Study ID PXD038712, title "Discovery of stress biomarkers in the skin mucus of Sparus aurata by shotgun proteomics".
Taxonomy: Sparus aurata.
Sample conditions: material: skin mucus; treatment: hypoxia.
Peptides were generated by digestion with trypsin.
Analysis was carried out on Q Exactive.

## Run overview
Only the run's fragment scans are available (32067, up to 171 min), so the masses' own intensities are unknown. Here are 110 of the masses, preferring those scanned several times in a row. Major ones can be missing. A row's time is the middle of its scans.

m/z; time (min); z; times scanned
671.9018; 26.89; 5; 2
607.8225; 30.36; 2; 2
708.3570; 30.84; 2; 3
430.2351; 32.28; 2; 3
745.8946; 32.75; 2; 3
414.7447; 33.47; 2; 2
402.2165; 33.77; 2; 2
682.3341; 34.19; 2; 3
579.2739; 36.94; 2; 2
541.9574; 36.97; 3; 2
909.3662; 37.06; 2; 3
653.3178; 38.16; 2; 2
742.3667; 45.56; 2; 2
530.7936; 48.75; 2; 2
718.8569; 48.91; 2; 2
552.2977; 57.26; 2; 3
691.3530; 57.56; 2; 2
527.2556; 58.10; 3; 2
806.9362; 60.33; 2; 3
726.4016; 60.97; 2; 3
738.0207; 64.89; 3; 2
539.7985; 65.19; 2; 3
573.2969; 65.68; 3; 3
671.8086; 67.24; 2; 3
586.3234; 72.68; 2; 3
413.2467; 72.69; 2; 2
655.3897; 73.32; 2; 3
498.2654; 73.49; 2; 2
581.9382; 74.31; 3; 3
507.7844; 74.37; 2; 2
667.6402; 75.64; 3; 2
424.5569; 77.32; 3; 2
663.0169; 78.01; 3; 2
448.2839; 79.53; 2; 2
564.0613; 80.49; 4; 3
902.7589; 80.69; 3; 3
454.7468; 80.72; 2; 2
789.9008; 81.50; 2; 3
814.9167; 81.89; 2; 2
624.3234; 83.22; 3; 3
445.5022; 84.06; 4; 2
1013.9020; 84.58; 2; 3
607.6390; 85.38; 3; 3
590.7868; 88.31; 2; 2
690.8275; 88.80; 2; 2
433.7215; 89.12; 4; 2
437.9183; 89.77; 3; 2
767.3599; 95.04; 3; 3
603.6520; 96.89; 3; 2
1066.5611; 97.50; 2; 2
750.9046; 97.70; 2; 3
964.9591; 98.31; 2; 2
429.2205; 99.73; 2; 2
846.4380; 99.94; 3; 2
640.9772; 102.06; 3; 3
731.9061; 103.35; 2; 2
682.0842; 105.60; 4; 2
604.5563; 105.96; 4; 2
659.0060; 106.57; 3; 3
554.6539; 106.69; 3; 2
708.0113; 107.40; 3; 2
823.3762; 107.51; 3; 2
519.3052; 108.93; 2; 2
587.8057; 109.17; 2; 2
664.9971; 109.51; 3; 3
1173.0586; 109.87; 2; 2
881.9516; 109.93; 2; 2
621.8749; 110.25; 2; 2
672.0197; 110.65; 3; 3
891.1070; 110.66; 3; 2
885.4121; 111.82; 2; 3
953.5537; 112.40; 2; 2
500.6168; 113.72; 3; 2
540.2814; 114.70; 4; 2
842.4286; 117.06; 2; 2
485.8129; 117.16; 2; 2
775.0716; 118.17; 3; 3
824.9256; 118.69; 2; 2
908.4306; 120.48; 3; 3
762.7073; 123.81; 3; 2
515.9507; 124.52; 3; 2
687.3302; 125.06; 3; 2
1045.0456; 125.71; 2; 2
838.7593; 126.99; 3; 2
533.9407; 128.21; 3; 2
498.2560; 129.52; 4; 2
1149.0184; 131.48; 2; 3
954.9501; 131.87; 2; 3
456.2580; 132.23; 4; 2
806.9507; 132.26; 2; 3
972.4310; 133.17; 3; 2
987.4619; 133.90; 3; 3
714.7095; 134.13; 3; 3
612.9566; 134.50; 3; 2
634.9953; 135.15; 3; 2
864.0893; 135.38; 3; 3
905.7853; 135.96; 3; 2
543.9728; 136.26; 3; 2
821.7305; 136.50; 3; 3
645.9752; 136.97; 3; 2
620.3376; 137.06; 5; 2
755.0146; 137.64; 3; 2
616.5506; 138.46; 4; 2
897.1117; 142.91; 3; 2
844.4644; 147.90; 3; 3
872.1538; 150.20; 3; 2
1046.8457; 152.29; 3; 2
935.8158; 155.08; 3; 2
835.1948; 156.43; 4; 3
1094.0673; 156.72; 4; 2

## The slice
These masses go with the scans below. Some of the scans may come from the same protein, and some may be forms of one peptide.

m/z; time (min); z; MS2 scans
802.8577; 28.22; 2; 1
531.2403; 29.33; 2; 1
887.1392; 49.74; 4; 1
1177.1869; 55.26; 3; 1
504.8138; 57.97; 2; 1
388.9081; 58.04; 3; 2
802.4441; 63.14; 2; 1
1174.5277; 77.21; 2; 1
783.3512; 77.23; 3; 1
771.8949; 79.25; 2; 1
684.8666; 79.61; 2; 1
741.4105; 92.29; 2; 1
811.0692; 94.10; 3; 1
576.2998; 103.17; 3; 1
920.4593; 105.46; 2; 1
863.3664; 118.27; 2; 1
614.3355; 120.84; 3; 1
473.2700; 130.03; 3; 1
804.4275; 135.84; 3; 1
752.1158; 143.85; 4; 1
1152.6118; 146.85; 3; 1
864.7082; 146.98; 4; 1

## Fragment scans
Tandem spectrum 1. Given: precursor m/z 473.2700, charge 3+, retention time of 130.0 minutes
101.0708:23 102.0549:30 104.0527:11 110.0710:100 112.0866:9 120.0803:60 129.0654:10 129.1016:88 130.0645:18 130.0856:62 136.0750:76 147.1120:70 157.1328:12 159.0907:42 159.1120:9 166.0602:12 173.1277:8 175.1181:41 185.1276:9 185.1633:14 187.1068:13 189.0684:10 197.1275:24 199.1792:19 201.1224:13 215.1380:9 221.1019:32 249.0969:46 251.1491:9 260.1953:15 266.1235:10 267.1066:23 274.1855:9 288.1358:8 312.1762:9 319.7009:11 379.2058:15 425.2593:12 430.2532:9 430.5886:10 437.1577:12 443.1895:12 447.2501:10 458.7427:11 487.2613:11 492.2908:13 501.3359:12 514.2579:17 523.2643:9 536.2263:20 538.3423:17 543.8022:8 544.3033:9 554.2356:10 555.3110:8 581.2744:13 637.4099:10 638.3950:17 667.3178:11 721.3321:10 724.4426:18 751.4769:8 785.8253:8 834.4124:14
Interpretation: EHMGVLLHQLIK
Estimated probability: 99%
Protein: Eukaryotic translation initiation factor 4 gamma 1 (EIF4G1, A0A671XZG8)
Peak assignments: 101.0708 imm. Q; 102.0549 a1+; 104.0527 imm. M; 110.0710 imm. H; 129.1016 y1-H2O+; 130.0856 y1-NH3+; 147.1120 y1+; 249.0969 b2-H2O+; 260.1953 y2+; 267.1066 b2+; 288.1358 int. MGV; 319.7009 y5++; 379.2058 int. LHQ; 430.2532 y11+++; 430.5886 y11+++ isotope; 437.1577 b4-H2O+; 492.2908 int. LLHQ; 501.3359 y4+; 514.2579 b9-H2O++; 523.2643 b9++; 536.2263 b5-H2O+; 554.2356 b5+; 638.3950 y5+; 667.3178 b6+; 751.4769 y6+

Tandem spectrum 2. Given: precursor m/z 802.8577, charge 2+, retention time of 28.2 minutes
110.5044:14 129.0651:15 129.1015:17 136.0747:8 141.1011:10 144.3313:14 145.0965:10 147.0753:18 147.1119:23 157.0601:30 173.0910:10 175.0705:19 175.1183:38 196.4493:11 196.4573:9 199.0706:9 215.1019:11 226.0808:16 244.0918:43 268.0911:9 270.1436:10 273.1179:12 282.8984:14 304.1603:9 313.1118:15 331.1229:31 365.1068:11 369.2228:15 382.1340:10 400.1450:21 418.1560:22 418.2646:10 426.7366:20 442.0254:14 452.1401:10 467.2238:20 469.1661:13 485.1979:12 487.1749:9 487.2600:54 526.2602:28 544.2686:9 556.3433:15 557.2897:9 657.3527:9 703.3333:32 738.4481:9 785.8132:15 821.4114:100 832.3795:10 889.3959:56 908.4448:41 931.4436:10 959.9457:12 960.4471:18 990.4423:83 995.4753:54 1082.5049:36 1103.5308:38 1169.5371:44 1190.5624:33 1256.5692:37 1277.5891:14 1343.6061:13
Interpretation: SSSSSSSSSPSGLYER
Estimated probability: 99%
Protein: Bifunctional glutamate/proline--tRNA ligase (EPRS1, A0A671YUF6)
Peak assignments: 136.0747 imm. Y; 147.0753 a2+; 157.0601 b2-H2O+; 175.0705 b2+; 175.1183 y1+; 244.0918 b3-H2O+; 304.1603 y2+; 331.1229 b4-H2O+; 418.1560 b5-H2O+; 467.2238 y3+; 821.4114 y7+; 908.4448 y8+; 995.4753 y9+; 1082.5049 y10+; 1169.5371 y11+; 1256.5692 y12+; 1343.6061 y13+

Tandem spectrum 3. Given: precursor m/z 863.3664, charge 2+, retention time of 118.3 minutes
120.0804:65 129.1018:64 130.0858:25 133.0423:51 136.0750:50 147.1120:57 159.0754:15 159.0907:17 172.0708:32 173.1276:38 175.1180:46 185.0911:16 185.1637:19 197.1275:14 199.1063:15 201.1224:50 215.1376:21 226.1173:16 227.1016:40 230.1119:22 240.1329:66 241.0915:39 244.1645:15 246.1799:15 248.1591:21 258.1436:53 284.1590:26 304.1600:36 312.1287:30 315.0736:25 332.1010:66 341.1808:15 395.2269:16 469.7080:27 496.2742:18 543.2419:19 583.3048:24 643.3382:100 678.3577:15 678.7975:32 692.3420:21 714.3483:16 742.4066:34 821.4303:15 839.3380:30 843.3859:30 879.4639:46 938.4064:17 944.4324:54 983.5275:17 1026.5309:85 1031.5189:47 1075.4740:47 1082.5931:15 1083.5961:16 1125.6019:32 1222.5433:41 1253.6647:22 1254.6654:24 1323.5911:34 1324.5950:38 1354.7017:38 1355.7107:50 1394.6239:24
Interpretation: NGC[+57.0215]ATFMTEMSTFTK
Estimated probability: 99%
Protein: Alpha-2-macroglobulin domain-containing protein (LOC115568597, A0A671V1M2)
Peak assignments: 120.0804 imm. F; 129.1018 y1-H2O+; 130.0858 y1-NH3+; 133.0423 imm. C(cam); 147.1120 y1+; 172.0708 b2+; 248.1591 y2+; 315.0736 b3-NH3+; 332.1010 b3+; 395.2269 y3+; 496.2742 y4+; 583.3048 y5+; 714.3483 y6+; 843.3859 y7+; 944.4324 y8+; 1075.4740 y9+; 1222.5433 y10+; 1323.5911 y11+; 1324.5950 y11+ isotope; 1394.6239 y12+
Probably mixed in: ASVITQVFHVPLEER (2+, m/z 862.97): 159.0754 b2+; 175.1180 y1+; 258.1436 b3+; 304.1600 y2+; 643.3382 y5+; 742.4066 y6+; 879.4639 y7+; 983.5275 b9+; 1026.5309 y8+; 1082.5931 b10+; 1125.6019 y9+; 1253.6647 y10+; 1354.7017 y11+

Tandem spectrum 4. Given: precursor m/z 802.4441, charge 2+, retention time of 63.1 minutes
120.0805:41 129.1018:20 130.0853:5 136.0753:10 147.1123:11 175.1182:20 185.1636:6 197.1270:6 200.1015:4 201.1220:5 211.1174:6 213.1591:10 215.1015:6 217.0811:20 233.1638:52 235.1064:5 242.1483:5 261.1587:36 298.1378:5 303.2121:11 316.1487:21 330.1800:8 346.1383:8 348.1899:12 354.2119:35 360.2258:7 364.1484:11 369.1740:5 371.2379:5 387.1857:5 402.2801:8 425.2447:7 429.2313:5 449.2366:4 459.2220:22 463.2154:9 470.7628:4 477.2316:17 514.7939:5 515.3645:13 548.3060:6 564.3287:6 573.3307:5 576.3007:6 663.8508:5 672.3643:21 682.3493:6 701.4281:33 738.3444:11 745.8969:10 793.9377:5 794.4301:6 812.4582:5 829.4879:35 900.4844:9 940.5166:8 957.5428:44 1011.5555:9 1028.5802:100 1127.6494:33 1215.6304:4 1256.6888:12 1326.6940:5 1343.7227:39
Interpretation: LFSEVAQQGELVRK
Estimated probability: 99%
Protein: Bifunctional glutamate/proline--tRNA ligase (EPRS1, A0A671YUF6)
Peak assignments: 120.0805 imm. F; 129.1018 y1-H2O+; 130.0853 y1-NH3+; 147.1123 y1+; 185.1636 int. LV-CO; 200.1015 int. AQ; 213.1591 int. LV; 217.0811 int. SE; 233.1638 a2+; 235.1064 int. FS; 261.1587 b2+; 298.1378 int. SEV-H2O; 303.2121 y2+; 316.1487 int. SEV; 330.1800 b3-H2O+; 346.1383 int. FSE-H2O; 348.1899 b3+; 364.1484 int. FSE; 387.1857 int. SEVA; 402.2801 y3+; 449.2366 a4+; 459.2220 b4-H2O+; 463.2154 int. FSEV; 470.7628 y8-NH3++; 477.2316 b4+; 514.7939 y9++; 515.3645 y4+; 548.3060 a5+; 564.3287 y10++; 576.3007 b5+; 663.8508 y12-NH3++; 672.3643 y12++; 701.4281 y6+; 745.8969 y13++; 812.4582 y7-NH3+; 829.4879 y7+; 940.5166 y8-NH3+; 957.5428 y8+; 1011.5555 y9-NH3+; 1028.5802 y9+; 1127.6494 y10+; 1256.6888 y11+; 1326.6940 y12-NH3+; 1343.7227 y12+

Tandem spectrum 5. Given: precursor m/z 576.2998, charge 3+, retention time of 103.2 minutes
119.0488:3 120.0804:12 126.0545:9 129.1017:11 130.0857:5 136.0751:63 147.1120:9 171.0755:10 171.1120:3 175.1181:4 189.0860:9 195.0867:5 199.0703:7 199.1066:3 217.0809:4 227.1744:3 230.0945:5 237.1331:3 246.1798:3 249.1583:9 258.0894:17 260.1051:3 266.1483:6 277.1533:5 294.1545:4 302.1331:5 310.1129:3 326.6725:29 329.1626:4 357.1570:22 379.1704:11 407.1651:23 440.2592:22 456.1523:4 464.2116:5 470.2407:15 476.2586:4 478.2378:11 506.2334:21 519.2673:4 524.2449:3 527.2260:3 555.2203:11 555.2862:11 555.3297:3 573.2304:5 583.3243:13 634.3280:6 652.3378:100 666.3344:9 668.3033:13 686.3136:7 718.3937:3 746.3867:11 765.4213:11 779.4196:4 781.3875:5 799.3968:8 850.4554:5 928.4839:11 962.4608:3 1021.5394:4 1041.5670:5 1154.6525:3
Interpretation: ESPC[+57.0215]VLLYIPDGHVK
Estimated probability: 99%
Protein: Bifunctional glutamate/proline--tRNA ligase (EPRS1, A0A671YUF6)
Peak assignments: 129.1017 y1-H2O+; 130.0857 y1-NH3+; 136.0751 imm. Y; 147.1120 y1+; 189.0860 a2+; 195.0867 int. GH; 199.0703 b2-H2O+; 217.0809 b2+; 227.1744 int. LL; 230.0945 int. PC[+57.0215]-CO; 237.1331 int. HV; 246.1798 y2+; 249.1583 int. LY-CO; 258.0894 int. PC[+57.0215]; 260.1051 int. C[+57.0215]V; 277.1533 int. LY; 294.1545 int. GHV; 310.1129 int. DGH; 326.6725 y6++; 357.1570 int. PC[+57.0215]V; 407.1651 int. PDGH; 440.2592 y4+; 456.1523 b4-H2O+; 470.2407 int. PC[+57.0215]VL; 506.2334 int. PDGHV; 555.2203 b5-H2O+; 555.2862 y5+; 573.2304 b5+; 583.3243 int. PC[+57.0215]VLL; 634.3280 y6-H2O+; 652.3378 y6+; 668.3033 b6-H2O+; 686.3136 b6+; 746.3867 int. PC[+57.0215]VLLY; 765.4213 y7+; 781.3875 b7-H2O+; 799.3968 b7+; 928.4839 y8+; 962.4608 b8+; 1041.5670 y9+; 1154.6525 y10+

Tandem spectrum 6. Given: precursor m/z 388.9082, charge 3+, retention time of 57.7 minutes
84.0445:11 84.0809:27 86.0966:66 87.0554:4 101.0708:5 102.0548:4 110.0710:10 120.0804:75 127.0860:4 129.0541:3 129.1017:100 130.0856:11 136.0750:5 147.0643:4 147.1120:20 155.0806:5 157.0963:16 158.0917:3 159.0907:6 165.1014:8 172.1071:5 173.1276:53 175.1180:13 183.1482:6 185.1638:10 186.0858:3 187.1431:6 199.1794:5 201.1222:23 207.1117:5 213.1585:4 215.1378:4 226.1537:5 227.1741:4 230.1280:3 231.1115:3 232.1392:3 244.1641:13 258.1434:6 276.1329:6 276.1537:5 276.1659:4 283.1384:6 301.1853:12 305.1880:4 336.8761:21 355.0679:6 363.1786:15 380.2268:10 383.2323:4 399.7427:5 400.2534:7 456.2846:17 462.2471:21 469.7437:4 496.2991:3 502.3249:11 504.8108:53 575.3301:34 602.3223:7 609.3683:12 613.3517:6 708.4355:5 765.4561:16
Interpretation: GVPIRLEVGPK
Estimated probability: 99%
Protein: Bifunctional glutamate/proline--tRNA ligase (EPRS1, A0A671YUF6)
Peak assignments: 84.0445 imm. E-H2O; 84.0809 imm. K-NH3; 86.0966 imm. L/I; 102.0548 imm. E; 127.0860 int. GP-CO; 129.1017 a2+; 130.0856 y1-NH3+; 147.1120 y1+; 155.0806 int. GP; 157.0963 b2+; 226.1537 a3+; 244.1641 y2+; 301.1853 y3+; 336.8761 y9+++; 383.2323 b7++; 399.7427 y7++; 400.2534 y4+; 456.2846 y8++; 496.2991 y9-NH3++; 504.8108 y9++; 609.3683 int. PIRLE; 708.4355 int. PIRLEV; 765.4561 b7+

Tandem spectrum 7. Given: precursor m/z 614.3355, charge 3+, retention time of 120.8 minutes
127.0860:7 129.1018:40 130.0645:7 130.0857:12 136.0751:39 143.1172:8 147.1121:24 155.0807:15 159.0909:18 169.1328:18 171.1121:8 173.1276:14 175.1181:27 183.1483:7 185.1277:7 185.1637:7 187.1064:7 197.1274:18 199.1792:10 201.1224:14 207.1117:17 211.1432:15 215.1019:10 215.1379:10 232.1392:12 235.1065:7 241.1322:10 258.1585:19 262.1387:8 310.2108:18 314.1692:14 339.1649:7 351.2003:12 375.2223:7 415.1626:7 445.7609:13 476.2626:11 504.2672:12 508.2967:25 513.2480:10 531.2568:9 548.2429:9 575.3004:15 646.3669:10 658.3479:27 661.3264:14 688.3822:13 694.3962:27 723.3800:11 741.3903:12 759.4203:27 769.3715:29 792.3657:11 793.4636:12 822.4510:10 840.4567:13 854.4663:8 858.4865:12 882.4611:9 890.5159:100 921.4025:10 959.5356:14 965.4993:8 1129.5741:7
Interpretation: RLC[+57.0215]GQPGLTVALAELDK
Estimated probability: 99%
Protein: Bifunctional glutamate/proline--tRNA ligase (EPRS1, A0A671YUF6)
Peak assignments: 127.0860 b2-NH3++; 129.1018 y1-H2O+; 130.0857 y1-NH3+; 147.1121 y1+; 262.1387 y2+; 314.1692 int. LAE; 375.2223 y3+; 504.2672 y4+; 575.3004 y5+; 688.3822 y6+; 759.4203 y7+; 769.3715 b7+; 854.4663 a8+; 858.4865 y8+; 882.4611 b8+; 959.5356 y9+; 965.4993 b9-H2O+

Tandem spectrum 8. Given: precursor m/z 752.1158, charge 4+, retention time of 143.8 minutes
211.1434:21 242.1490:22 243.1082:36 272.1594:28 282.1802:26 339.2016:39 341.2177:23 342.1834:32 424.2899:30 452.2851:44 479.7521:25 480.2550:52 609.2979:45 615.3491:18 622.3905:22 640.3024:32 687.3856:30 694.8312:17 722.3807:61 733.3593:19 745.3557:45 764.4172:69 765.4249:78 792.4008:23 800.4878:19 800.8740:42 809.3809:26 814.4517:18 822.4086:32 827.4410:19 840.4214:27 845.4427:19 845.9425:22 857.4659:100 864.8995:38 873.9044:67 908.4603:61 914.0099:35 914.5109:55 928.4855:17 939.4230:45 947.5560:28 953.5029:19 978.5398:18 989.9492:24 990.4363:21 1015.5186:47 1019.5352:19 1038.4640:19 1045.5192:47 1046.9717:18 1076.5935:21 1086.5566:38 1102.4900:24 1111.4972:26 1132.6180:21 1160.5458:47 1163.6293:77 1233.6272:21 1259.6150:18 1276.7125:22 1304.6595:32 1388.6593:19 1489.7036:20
Interpretation: VAPALGLYGANTMEQTEVDHWLEFSAR
Estimated probability: 99%
Protein: Bifunctional glutamate/proline--tRNA ligase (EPRS1, A0A671YUF6)
Peak assignments: 242.1490 int. ALG; 243.1082 int. GAN; 282.1802 int. PAL; 339.2016 b4+; 424.2899 a5+; 452.2851 b5+; 480.2550 y4+; 609.2979 y5+; 615.3491 int. PALGLY; 622.3905 b7+; 694.8312 y11++; 722.3807 y6+; 745.3557 y12++; 800.8740 y13-NH3++; 809.3809 y13++; 864.8995 y14-H2O++; 873.9044 y14++; 908.4603 y7+; 939.4230 y15++; 989.9492 y16++; 1038.4640 y17-NH3++; 1045.5192 y8+; 1046.9717 y17++; 1102.4900 y19-NH3++; 1160.5458 y9+; 1259.6150 y10+; 1388.6593 y11+; 1489.7036 y12+
Probably mixed in: MPISEFALLVAGEK (2+, m/z 752.90): 342.1834 b3+; 800.4878 y8+; 947.5560 y9+; 1076.5935 y10+; 1163.6293 y11+; 1276.7125 y12+

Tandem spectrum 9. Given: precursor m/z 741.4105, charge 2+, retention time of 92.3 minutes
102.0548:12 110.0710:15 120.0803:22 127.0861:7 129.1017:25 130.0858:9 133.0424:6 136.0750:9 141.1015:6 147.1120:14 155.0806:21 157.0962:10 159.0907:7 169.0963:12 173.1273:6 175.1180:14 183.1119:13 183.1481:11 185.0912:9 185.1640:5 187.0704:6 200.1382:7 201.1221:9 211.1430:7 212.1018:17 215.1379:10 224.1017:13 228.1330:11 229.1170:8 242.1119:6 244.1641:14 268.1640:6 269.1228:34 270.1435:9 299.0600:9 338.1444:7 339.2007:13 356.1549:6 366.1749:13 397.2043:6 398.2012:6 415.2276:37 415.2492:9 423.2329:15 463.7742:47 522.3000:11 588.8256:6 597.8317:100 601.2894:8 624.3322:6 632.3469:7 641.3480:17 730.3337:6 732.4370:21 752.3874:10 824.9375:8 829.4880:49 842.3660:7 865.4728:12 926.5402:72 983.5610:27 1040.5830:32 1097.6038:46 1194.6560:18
Interpretation: LSSPGGGPPPIVTFR
Estimated probability: 99%
Protein: Alpha-2-macroglobulin domain-containing protein (LOC115568597, A0A671V1M2)
Peak assignments: 120.0803 imm. F; 127.0861 int. PG-CO; 155.0806 int. PG; 157.0962 int. SP-CO; 173.1273 a2+; 175.1180 y1+; 183.1119 b2-H2O+; 183.1481 int. PI-CO; 185.0912 int. SP; 201.1221 b2+; 211.1430 int. PI; 212.1018 int. PGG; 224.1017 int. SPG-H2O; 242.1119 int. SPG; 269.1228 int. PGGG; 270.1435 b3-H2O+; 366.1749 int. PGGGP; 415.2492 y7++; 423.2329 y3+; 463.7742 y8++; 522.3000 y4+; 588.8256 y12-H2O++; 597.8317 y12++; 632.3469 y13-H2O++; 641.3480 y13++; 732.4370 y6+; 829.4880 y7+; 926.5402 y8+; 983.5610 y9+; 1040.5830 y10+; 1097.6038 y11+; 1194.6560 y12+

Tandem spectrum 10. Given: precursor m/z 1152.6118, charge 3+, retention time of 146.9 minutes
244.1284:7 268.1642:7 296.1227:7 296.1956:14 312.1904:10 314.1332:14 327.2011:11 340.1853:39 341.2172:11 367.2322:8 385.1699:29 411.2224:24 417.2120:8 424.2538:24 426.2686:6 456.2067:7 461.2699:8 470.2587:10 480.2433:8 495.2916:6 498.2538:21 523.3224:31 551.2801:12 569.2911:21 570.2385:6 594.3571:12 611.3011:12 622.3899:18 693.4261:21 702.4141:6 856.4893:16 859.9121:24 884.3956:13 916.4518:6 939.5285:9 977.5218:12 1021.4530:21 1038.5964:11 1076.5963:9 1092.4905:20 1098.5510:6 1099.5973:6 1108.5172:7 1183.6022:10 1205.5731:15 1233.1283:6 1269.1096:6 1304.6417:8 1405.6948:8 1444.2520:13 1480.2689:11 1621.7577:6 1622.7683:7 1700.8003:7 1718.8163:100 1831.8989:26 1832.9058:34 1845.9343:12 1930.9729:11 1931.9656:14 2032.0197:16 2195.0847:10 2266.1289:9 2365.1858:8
Interpretation: ASPEIAPVVQVVAYTVLPSETVIAHSADFSTEK
Estimated probability: 90%
Protein: Alpha-2-macroglobulin domain-containing protein (LOC115568597, A0A671V1M2)
Peak assignments: 268.1642 int. APV; 296.1227 int. SPE-H2O; 296.1956 int. PVV; 314.1332 int. SPE; 327.2011 int. VVQ; 340.1853 int. PEI; 367.2322 int. APVV; 385.1699 b4+; 411.2224 int. PEIA; 424.2538 int. PVVQ; 426.2686 int. VVQV; 470.2587 a5+; 480.2433 b5-H2O+; 498.2538 b5+; 523.3224 int. PVVQV; 551.2801 b6-H2O+; 569.2911 b6+; 611.3011 y5+; 622.3899 int. PVVQVV; 859.9121 y16++; 884.3956 y8+; 916.4518 y17++; 1021.4530 y9+; 1092.4905 y10+; 1205.5731 y11+; 1304.6417 y12+; 1405.6948 y13+; 1444.2520 y27++; 1621.7577 y15+; 1622.7683 y15+ isotope; 1700.8003 y16-H2O+; 1718.8163 y16+; 1831.8989 y17+; 1832.9058 y17+ isotope; 1930.9729 y18+; 1931.9656 y18+ isotope; 2032.0197 y19+; 2195.0847 y20+; 2266.1289 y21+; 2365.1858 y22+

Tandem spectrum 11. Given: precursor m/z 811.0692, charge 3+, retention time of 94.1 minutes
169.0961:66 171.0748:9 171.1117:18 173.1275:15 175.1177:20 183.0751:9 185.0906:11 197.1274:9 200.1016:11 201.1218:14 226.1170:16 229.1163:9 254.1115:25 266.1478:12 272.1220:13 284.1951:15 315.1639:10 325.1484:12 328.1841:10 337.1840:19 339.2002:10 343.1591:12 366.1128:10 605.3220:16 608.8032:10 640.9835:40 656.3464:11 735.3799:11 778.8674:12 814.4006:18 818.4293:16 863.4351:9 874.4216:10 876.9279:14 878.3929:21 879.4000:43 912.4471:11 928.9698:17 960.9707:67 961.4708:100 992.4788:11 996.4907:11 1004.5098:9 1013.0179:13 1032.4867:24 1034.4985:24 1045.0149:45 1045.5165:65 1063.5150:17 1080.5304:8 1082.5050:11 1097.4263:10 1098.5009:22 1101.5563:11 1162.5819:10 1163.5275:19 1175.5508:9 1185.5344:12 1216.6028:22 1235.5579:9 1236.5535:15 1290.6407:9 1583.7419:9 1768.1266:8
Interpretation: SSPAPAPAGLYEQVAEQGEM[+15.9949]VRK
Estimated probability: 98%
Protein: Bifunctional glutamate/proline--tRNA ligase (EPRS1, A0A671YUF6)
Peak assignments: 226.1170 int. PAG; 254.1115 b3-H2O+; 266.1478 int. PAP; 272.1220 b3+; 315.1639 a4+; 325.1484 b4-H2O+; 337.1840 int. PAPA; 339.2002 int. PAGL; 343.1591 b4+; 735.3799 y6+; 863.4351 y7+; 876.9279 y15++; 912.4471 y16++; 928.9698 y17-CH4SO++; 960.9707 y17++; 961.4708 y17++ isotope; 992.4788 y8+; 996.4907 y18++; 1013.0179 y19-CH4SO++; 1045.0149 y19++; 1045.5165 y19++ isotope; 1063.5150 y9+; 1080.5304 y20++; 1162.5819 y10+; 1290.6407 y11+

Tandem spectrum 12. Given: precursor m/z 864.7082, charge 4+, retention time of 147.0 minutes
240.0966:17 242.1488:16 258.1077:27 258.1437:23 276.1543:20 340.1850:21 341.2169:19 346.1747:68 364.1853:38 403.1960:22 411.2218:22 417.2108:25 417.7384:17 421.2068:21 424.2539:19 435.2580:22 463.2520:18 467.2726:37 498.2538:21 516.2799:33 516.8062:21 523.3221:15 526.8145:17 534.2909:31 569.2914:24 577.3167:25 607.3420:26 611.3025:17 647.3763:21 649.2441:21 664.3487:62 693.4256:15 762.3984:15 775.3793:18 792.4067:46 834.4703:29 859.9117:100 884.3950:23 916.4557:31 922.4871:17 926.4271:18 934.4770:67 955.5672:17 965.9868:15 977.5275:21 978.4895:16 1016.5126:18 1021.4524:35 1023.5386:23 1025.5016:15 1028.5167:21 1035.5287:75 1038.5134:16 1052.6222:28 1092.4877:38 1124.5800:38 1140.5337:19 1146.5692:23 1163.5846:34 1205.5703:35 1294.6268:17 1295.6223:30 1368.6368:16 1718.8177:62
Same neutral mass as scan 10, at another charge and at about the same time. Recurring here: that scan's y5+, y8+, y9+, y10+, y11+, y16+, y16++ and y17++.
Interpretation: ASPEIAPVVQVVAYTVLPSETVIAHSADFSTEK
Estimated probability: 90%
Protein: Alpha-2-macroglobulin domain-containing protein (LOC115568597, A0A671V1M2)
Peak assignments: 258.1437 y2-H2O+; 276.1543 y2+; 340.1850 int. PEI; 411.2218 int. PEIA; 424.2539 int. PVVQ; 498.2538 b5+; 523.3221 int. PVVQV; 569.2914 b6+; 607.3420 int. PEIAPV; 611.3025 y5+; 859.9117 y16++; 884.3950 y8+; 916.4557 y17++; 965.9868 y18++; 1016.5126 y19++; 1021.4524 y9+; 1092.4877 y10+; 1205.5703 y11+; 1718.8177 y16+
Probably mixed in: LSYVALDFEQEMQTAAQSSTLEK (3+, m/z 863.75): 364.1853 b3+; 463.2520 b4+; 534.2909 b5+; 577.3167 y5+; 647.3763 b6+; 664.3487 y6+; 762.3984 b7+; 792.4067 y7+; 934.4770 y9+; 1035.5287 y10+; 1038.5134 b9+; 1163.5846 y11+; 1294.6268 y12+

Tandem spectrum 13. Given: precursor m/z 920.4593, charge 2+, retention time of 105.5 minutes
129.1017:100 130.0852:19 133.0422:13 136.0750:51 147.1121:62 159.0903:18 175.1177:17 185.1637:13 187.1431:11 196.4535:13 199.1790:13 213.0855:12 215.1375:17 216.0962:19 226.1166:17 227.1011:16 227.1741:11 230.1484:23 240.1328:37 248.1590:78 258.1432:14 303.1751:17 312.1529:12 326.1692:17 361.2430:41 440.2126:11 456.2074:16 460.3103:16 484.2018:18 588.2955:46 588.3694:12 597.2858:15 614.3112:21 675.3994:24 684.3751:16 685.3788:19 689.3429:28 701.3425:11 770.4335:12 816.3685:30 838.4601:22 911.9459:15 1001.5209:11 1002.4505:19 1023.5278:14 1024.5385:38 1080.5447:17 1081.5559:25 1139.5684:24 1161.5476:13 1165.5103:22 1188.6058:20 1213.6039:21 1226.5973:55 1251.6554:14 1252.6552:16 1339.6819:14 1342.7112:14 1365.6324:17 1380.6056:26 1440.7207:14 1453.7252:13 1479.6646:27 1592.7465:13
Interpretation: KEENLSDWYSQVITK
Estimated probability: 99%
Protein: Bifunctional glutamate/proline--tRNA ligase (EPRS1, A0A671YUF6)
Peak assignments: 129.1017 y1-H2O+; 130.0852 y1-NH3+; 136.0750 imm. Y; 147.1121 y1+; 159.0903 imm. W; 216.0962 int. SQ; 230.1484 a2+; 240.1328 b2-H2O+; 248.1590 y2+; 258.1432 b2+; 361.2430 y3+; 460.3103 y4+; 484.2018 b4-NH3+; 588.3694 y5+; 597.2858 b5-NH3+; 614.3112 b5+; 675.3994 y6+; 701.3425 b6+; 816.3685 b7+; 838.4601 y7+; 911.9459 precursor-NH3++; 1002.4505 b8+; 1024.5385 y8+; 1139.5684 y9+; 1165.5103 b9+; 1226.5973 y10+; 1339.6819 y11+; 1380.6056 b11+; 1453.7252 y12+; 1479.6646 b12+; 1592.7465 b13+
Probably mixed in: LTDFGFC[+57.0215]AQITPEQSK (2+, m/z 921.44): 215.1375 b2+; 588.2955 y5+; 689.3429 y6+; 1001.5209 y9+; 1161.5476 y10+; 1365.6324 y12+

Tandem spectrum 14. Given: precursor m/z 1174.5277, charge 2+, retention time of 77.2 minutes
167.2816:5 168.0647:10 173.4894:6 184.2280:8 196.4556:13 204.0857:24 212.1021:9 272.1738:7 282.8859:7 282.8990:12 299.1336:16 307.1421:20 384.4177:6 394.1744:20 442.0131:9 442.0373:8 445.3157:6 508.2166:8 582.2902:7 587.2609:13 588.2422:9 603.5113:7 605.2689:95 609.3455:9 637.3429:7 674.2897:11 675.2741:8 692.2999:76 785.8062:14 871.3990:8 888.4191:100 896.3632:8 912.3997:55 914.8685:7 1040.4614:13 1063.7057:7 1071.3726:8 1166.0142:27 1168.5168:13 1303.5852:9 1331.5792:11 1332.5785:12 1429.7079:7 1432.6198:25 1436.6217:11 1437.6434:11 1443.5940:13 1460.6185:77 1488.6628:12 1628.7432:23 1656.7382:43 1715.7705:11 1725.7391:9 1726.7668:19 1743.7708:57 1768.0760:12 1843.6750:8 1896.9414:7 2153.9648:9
Interpretation: RGFYIC[+57.0215]DQQYEPVSPNSC[+57.0215]K
Estimated probability: 99%
Protein: Bifunctional glutamate/proline--tRNA ligase (EPRS1, A0A671YUF6)
Peak assignments: 212.1021 int. PN; 299.1336 int. SPN; 307.1421 y2+; 394.1744 y3+; 508.2166 y4+; 582.2902 int. PVSPNS; 587.2609 y5-H2O+; 588.2422 y5-NH3+; 605.2689 y5+; 609.3455 a5+; 637.3429 b5+; 674.2897 y6-H2O+; 675.2741 y6-NH3+; 692.2999 y6+; 871.3990 y8-NH3+; 888.4191 y8+; 912.3997 b7+; 1040.4614 b8+; 1166.0142 precursor-NH3++; 1168.5168 b9+; 1303.5852 a10+; 1331.5792 b10+; 1332.5785 b10+ isotope; 1432.6198 a11+; 1443.5940 b11-NH3+; 1460.6185 b11+; 1628.7432 a13+; 1656.7382 b13+; 1715.7705 a14+; 1743.7708 b14+

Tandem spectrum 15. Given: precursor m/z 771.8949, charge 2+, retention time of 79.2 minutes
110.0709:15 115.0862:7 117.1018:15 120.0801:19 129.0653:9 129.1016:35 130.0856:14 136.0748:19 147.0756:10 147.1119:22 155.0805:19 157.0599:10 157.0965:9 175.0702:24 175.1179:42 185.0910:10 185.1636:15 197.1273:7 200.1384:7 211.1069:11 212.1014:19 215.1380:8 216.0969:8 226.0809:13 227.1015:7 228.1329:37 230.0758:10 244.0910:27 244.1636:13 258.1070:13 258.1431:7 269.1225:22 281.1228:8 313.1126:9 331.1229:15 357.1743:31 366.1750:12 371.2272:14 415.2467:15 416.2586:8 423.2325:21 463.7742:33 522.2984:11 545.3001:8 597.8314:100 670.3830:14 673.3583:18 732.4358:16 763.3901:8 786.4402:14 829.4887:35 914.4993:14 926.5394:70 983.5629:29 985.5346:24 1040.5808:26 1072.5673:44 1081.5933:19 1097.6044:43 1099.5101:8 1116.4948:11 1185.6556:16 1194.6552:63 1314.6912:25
Interpretation: SSSSPGGGPPPIVTFR
Estimated probability: 90%
Protein: a variant or close relative of Alpha-2-macroglobulin domain-containing protein (LOC115568597, A0A671V1M2)
Peak assignments: 120.0801 imm. F; 147.0756 a2+; 155.0805 int. PG; 157.0599 b2-H2O+; 157.0965 int. SP-CO; 175.0702 b2+; 175.1179 y1+; 185.0910 int. SP; 212.1014 int. PGG; 244.0910 b3-H2O+; 269.1225 int. PGGG; 331.1229 b4-H2O+; 366.1750 int. PGGGP; 423.2325 y3+; 463.7742 y8++; 522.2984 y4+; 597.8314 y12++; 732.4358 y6+; 829.4887 y7+; 926.5394 y8+; 983.5629 y9+; 1040.5808 y10+; 1097.6044 y11+; 1194.6552 y12+
Probably mixed in: VQELSAQIQELQR (2+, m/z 771.42): 228.1329 b2+; 357.1743 b3+; 416.2586 y3+; 545.3001 y4+; 673.3583 y5+; 786.4402 y6+; 914.4993 y7+; 985.5346 y8+; 1072.5673 y9+; 1185.6556 y10+; 1314.6912 y11+

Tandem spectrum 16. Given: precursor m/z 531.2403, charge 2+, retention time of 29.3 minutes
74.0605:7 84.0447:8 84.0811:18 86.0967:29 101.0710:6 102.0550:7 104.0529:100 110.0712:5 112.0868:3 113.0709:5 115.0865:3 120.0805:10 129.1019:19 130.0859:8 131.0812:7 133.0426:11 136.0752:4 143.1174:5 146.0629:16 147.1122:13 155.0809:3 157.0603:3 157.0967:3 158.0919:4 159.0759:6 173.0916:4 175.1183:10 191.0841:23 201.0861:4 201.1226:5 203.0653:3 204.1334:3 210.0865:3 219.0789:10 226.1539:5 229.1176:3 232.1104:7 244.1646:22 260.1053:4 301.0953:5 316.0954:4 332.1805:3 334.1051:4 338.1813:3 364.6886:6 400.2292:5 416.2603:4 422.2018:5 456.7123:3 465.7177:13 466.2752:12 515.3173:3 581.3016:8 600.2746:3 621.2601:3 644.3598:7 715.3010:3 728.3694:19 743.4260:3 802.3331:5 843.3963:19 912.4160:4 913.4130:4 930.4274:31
Interpretation: MSDFDRYK
Estimated probability: 99%
Protein: Large ribosomal subunit protein eL14 (RPL14, A0A671UJY1)
Peak assignments: 84.0811 imm. K-NH3; 104.0529 imm. M; 112.0868 imm. R-NH3; 120.0805 imm. F; 129.1019 y1-H2O+; 130.0859 y1-NH3+; 136.0752 imm. Y; 147.1122 y1+; 191.0841 a2+; 203.0653 int. SD; 219.0789 b2+; 316.0954 b3-H2O+; 334.1051 b3+; 364.6886 y5++; 422.2018 y6++; 456.7123 y7-H2O++; 465.7177 y7++; 466.2752 y3+; 581.3016 y4+; 728.3694 y5+; 843.3963 y6+; 912.4160 y7-H2O+; 913.4130 y7-H2O+ isotope; 930.4274 y7+

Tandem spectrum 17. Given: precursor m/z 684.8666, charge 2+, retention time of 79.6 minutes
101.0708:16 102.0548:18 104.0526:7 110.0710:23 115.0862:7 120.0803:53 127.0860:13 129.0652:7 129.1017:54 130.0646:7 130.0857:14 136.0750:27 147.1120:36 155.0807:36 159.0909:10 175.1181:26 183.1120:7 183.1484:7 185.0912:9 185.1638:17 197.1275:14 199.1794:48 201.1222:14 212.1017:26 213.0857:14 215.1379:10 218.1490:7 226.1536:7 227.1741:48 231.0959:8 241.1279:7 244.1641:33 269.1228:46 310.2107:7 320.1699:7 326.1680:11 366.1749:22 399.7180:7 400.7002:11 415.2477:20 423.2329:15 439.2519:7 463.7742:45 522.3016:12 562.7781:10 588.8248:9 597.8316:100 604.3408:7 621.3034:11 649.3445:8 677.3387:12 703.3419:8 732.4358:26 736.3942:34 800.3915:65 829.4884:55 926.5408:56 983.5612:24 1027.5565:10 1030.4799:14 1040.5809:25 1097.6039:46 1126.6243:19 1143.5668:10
Compared with scan 9, the neutral mass is about 113.09 Da lighter. Shared peaks include that scan's y7+, y7++, y8+, y8++, y9+, y10+, y11+ and y12++.
Interpretation: SSPGGGPPPIVTFR
Estimated probability: 99%
Protein: Alpha-2-macroglobulin domain-containing protein (LOC115568597, A0A671V1M2)
Peak assignments: 120.0803 imm. F; 175.1181 y1+; 212.1017 int. PGG; 269.1228 int. PGGG; 310.2107 int. PIV; 366.1749 int. PGGGP; 415.2477 y7++; 423.2329 y3+; 463.7742 y8++; 522.3016 y4+; 588.8248 y12-H2O++; 597.8316 y12++; 732.4358 y6+; 829.4884 y7+; 926.5408 y8+; 983.5612 y9+; 1040.5809 y10+; 1097.6039 y11+

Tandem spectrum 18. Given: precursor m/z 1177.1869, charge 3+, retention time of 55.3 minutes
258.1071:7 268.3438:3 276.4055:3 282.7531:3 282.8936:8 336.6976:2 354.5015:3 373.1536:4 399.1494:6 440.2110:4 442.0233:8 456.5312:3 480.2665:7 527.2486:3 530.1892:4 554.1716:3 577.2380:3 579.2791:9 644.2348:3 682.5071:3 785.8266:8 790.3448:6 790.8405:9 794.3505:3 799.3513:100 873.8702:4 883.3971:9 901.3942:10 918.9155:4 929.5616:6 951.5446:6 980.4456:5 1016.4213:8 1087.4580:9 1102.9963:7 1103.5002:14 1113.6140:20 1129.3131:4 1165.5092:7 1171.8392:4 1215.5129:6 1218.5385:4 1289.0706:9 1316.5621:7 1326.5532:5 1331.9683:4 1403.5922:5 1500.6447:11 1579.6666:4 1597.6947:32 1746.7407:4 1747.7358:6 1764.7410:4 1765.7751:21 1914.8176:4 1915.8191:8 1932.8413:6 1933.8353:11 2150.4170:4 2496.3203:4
Interpretation: QETGMDYKPGMSPPSSAPAPPSTQADSSSC[+57.0215]PHAR
Estimated probability: 90%
Protein: Bifunctional glutamate/proline--tRNA ligase (EPRS1, A0A671YUF6)
Peak assignments: 258.1071 b2+; 373.1536 int. PGMS; 399.1494 b4-NH3+; 440.2110 int. PPSSA; 480.2665 y4+; 530.1892 b5-NH3+; 644.2348 b6-H2O+; 790.3448 y15-H2O++; 790.8405 y15-NH3++; 799.3513 y15++; 873.8702 b17-H2O++; 883.3971 y17++; 901.3942 y8+; 918.9155 y18++; 1016.4213 y9+; 1087.4580 y10+; 1102.9963 y22++; 1103.5002 y22++ isotope; 1215.5129 y11+; 1289.0706 y26++; 1316.5621 y12+; 1403.5922 y13+; 1500.6447 y14+; 1597.6947 y15+; 1746.7407 b17-H2O+; 1747.7358 b17-NH3+; 1764.7410 b17+; 1765.7751 y17+; 1914.8176 b19-H2O+; 1915.8191 b19-NH3+; 1932.8413 b19+; 1933.8353 b19+ isotope

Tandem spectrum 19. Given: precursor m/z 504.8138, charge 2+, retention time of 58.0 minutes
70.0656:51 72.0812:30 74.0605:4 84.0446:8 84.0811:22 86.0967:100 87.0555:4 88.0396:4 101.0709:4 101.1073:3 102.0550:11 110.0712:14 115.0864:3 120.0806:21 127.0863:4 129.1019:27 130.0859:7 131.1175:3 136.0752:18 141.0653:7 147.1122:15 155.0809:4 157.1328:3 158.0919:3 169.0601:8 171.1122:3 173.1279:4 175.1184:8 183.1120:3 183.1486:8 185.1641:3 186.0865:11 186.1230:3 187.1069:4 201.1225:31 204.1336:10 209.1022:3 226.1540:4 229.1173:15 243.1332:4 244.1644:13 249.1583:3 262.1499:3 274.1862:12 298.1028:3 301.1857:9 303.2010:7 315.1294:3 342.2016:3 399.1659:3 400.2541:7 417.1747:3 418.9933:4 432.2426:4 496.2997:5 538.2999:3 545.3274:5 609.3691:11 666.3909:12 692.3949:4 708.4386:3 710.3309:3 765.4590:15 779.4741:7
Relative to scan 6, the neutral mass is about 156.09 Da lighter. Recurring here: scan 6's y1+, y2+, y3+ and y4+. Shifted by that mass: that scan's b7+ to 609.3691 (b5+ here).
Interpretation: PIRLEVGPK
Estimated probability: 95%
Protein: Bifunctional glutamate/proline--tRNA ligase (EPRS1, A0A671YUF6)
Peak assignments: 70.0656 imm. P; 72.0812 imm. V; 84.0446 imm. E-H2O; 84.0811 imm. K-NH3; 86.0967 imm. L/I; 101.1073 imm. K; 102.0550 imm. E; 127.0863 int. GP-CO; 129.1019 y1-H2O+; 130.0859 y1-NH3+; 147.1122 y1+; 155.0809 int. GP; 183.1486 a2+; 201.1225 int. EV-CO; 226.1540 y2-H2O+; 229.1173 int. EV; 243.1332 int. LE; 244.1644 y2+; 301.1857 y3+; 342.2016 int. LEV; 400.2541 y4+; 496.2997 precursor-NH3++; 609.3691 b5+; 708.4386 b6+; 765.4590 b7+

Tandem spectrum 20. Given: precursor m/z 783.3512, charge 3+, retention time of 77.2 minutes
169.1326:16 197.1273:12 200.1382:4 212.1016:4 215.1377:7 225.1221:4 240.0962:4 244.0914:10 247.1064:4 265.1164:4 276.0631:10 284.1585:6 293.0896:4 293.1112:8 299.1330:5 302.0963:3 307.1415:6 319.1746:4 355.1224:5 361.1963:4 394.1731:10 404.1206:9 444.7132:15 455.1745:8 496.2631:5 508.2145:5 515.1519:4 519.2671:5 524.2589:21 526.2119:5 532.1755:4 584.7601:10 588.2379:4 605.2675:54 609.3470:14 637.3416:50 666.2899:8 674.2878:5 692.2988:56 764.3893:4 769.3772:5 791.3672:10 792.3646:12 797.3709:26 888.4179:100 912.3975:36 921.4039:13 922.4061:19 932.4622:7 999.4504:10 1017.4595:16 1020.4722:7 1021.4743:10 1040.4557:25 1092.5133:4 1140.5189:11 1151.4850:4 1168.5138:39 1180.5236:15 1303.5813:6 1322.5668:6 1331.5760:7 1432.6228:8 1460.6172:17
The same neutral mass as scan 14, in a different charge state and at about the same time. Recurring here: that scan's b10+, b11+, y2+, y3+, y4+, y5+, y6+ and y8+.
Interpretation: RGFYIC[+57.0215]DQQYEPVSPNSC[+57.0215]K
Estimated probability: 99%
Protein: Bifunctional glutamate/proline--tRNA ligase (EPRS1, A0A671YUF6)
Peak assignments: 169.1326 int. PV-CO; 197.1273 int. PV; 212.1016 int. PN; 244.0914 int. DQ; 265.1164 int. YE-CO; 276.0631 int. C[+57.0215]D; 284.1585 int. PVS; 293.1112 int. YE; 299.1330 int. SPN; 307.1415 y2+; 319.1746 b5++; 361.1963 b3+; 394.1731 y3+; 404.1206 int. C[+57.0215]DQ; 444.7132 y8++; 496.2631 a4+; 508.2145 y4+; 524.2589 b4+; 532.1755 int. C[+57.0215]DQQ; 584.7601 b9++; 588.2379 y5-NH3+; 605.2675 y5+; 609.3470 a5+; 637.3416 b5+; 666.2899 b10++; 674.2878 y6-H2O+; 692.2988 y6+; 769.3772 a6+; 791.3672 y7+; 797.3709 b6+; 888.4179 y8+; 912.3975 b7+; 999.4504 y9-H2O+; 1017.4595 y9+; 1040.4557 b8+; 1140.5189 a9+; 1151.4850 b9-NH3+; 1168.5138 b9+; 1180.5236 y10+; 1303.5813 a10+; 1331.5760 b10+; 1432.6228 a11+; 1460.6172 b11+
Probably mixed in: ELDDAVESADVMNR (2+, m/z 782.35): 519.2671 y4+; 792.3646 y7+; 921.4039 y8+; 1020.4722 y9+

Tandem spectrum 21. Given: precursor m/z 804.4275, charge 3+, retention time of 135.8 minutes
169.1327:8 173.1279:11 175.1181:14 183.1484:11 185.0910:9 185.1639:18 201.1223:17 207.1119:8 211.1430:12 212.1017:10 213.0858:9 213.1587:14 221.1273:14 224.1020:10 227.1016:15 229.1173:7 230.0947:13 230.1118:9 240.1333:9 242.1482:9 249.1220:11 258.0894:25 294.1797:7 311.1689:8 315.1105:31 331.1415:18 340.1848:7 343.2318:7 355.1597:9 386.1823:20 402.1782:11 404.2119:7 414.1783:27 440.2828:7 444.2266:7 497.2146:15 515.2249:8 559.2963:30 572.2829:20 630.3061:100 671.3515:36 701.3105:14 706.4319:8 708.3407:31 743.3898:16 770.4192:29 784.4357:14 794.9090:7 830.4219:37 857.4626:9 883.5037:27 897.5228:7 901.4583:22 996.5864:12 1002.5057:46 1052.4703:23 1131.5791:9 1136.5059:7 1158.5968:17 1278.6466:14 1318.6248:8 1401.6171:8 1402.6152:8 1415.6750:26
Interpretation: VAC[+57.0215]LQVVIIPC[+57.0215]GVTASLPEQEK
Estimated probability: 99%
Protein: Bifunctional glutamate/proline--tRNA ligase (EPRS1, A0A671YUF6)
Peak assignments: 173.1279 int. VT-CO; 183.1484 int. IP-CO; 185.1639 int. VI-CO; 201.1223 int. VT; 211.1430 int. IP; 213.1587 int. VI; 227.1016 int. PE; 230.0947 int. PC[+57.0215]-CO; 242.1482 int. LQ; 258.0894 int. PC[+57.0215]; 315.1105 int. PC[+57.0215]G; 331.1415 b3+; 340.1848 int. LPE; 355.1597 int. PEQ; 402.1782 int. C[+57.0215]LQ; 404.2119 y3+; 414.1783 int. PC[+57.0215]GV; 440.2828 int. LQVV; 444.2266 b4+; 515.2249 int. PC[+57.0215]GVT; 572.2829 b5+; 630.3061 y5+; 671.3515 b6+; 708.3407 y13++; 743.3898 y6+; 770.4192 b7+; 830.4219 y7+; 883.5037 b8+; 901.4583 y8+; 996.5864 b9+; 1002.5057 y9+; 1158.5968 y11+; 1318.6248 y12+; 1415.6750 y13+

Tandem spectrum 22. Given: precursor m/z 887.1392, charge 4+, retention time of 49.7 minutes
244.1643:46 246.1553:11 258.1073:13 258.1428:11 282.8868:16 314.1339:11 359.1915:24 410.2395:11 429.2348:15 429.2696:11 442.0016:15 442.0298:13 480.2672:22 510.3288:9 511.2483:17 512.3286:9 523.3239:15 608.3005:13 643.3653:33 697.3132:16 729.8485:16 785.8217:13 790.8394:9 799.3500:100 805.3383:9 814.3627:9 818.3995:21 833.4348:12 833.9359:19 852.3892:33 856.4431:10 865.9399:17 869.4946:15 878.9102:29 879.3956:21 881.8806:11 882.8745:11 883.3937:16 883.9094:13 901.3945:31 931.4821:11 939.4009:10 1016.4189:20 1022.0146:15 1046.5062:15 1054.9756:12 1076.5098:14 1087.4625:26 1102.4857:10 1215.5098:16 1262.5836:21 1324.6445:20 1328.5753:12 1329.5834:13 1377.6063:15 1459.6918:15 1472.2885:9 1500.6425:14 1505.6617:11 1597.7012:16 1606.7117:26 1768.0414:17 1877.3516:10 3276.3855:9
Relative to scan 18, this peptide measures about 15.99 Da heavier. Shared peaks include scan 18's y8+, y9+, y10+, y11+, y14+, y15+, y15++ and y17++.
Interpretation: QETGMDYKPGM[+15.9949]SPPSSAPAPPSTQADSSSC[+57.0215]PHAR
Estimated probability: 50%
Next best: QETGM[+15.9949]DYKPGMSPPSSAPAPPSTQADSSSC[+57.0215]PHAR - 40%
Protein: Bifunctional glutamate/proline--tRNA ligase (EPRS1, A0A671YUF6)
Peak assignments (top candidate): 246.1553 y2+; 258.1073 b2+; 480.2672 y4+; 511.2483 int. PPSTQ; 790.8394 y15-NH3++; 799.3500 y15++; 814.3627 y7+; 881.8806 b17-H2O++; 882.8745 precursor-NH3++++; 883.3937 y17++; 901.3945 y8+; 939.4009 b18++; 1016.4189 y9+; 1087.4625 y10+; 1215.5098 y11+; 1500.6425 y14+; 1597.7012 y15+
Probably mixed in: APTQDTDDLSDEQIAR (2+, m/z 887.91): 818.3995 y7+; 931.4821 y8+; 1046.5062 y9+; 1262.5836 y11+; 1377.6063 y12+; 1505.6617 y13+; 1606.7117 y14+

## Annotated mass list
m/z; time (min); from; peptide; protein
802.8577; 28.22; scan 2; SSSSSSSSSPSGLYER; EPRS1
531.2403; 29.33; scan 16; MSDFDRYK; RPL14
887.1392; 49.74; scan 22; QETGMDYKPGM[+15.9949]SPPSSAPAPPSTQADSSSC[+57.0215]PHAR (site uncertain); EPRS1
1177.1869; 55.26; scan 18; QETGMDYKPGMSPPSSAPAPPSTQADSSSC[+57.0215]PHAR; EPRS1
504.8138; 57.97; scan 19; PIRLEVGPK; EPRS1
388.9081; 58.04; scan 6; GVPIRLEVGPK; EPRS1
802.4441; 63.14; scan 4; LFSEVAQQGELVRK; EPRS1
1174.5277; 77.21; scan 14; RGFYIC[+57.0215]DQQYEPVSPNSC[+57.0215]K; EPRS1
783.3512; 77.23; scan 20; RGFYIC[+57.0215]DQQYEPVSPNSC[+57.0215]K; EPRS1
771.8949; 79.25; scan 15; SSSSPGGGPPPIVTFR; a variant or close relative of Alpha-2-macroglobulin domain-containing protein (A0A671V1M2)
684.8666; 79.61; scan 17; SSPGGGPPPIVTFR; Alpha-2-macroglobulin domain-containing protein (A0A671V1M2)
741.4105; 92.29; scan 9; LSSPGGGPPPIVTFR; Alpha-2-macroglobulin domain-containing protein (A0A671V1M2)
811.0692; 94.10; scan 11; SSPAPAPAGLYEQVAEQGEM[+15.9949]VRK; EPRS1
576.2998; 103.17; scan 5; ESPC[+57.0215]VLLYIPDGHVK; EPRS1
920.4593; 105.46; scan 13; KEENLSDWYSQVITK; EPRS1
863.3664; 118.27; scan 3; NGC[+57.0215]ATFMTEMSTFTK; Alpha-2-macroglobulin domain-containing protein (A0A671V1M2)
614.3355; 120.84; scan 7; RLC[+57.0215]GQPGLTVALAELDK; EPRS1
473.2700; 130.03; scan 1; EHMGVLLHQLIK; EIF4G1
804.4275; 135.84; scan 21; VAC[+57.0215]LQVVIIPC[+57.0215]GVTASLPEQEK; EPRS1
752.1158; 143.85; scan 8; VAPALGLYGANTMEQTEVDHWLEFSAR; EPRS1
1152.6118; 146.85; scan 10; ASPEIAPVVQVVAYTVLPSETVIAHSADFSTEK; Alpha-2-macroglobulin domain-containing protein (A0A671V1M2)
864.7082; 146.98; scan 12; ASPEIAPVVQVVAYTVLPSETVIAHSADFSTEK; Alpha-2-macroglobulin domain-containing protein (A0A671V1M2)

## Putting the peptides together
- Scans 2, 4, 5, 6, 7, 8, 11, 13, 14, 18, 19, 20, 21 and 22: 12 peptides of Bifunctional glutamate/proline--tRNA ligase (EPRS1, A0A671YUF6). These scans cover residues 60-103, 680-713, 802-835, 897-912, 983-1005, 1068-1081, 1183-1197, 1462-1483 and 1525-1535 of its 1675 residues.
- Scans 3, 9, 10, 12, 15 and 17: 5 peptides of Alpha-2-macroglobulin domain-containing protein (LOC115568597, A0A671V1M2) or of its close relatives.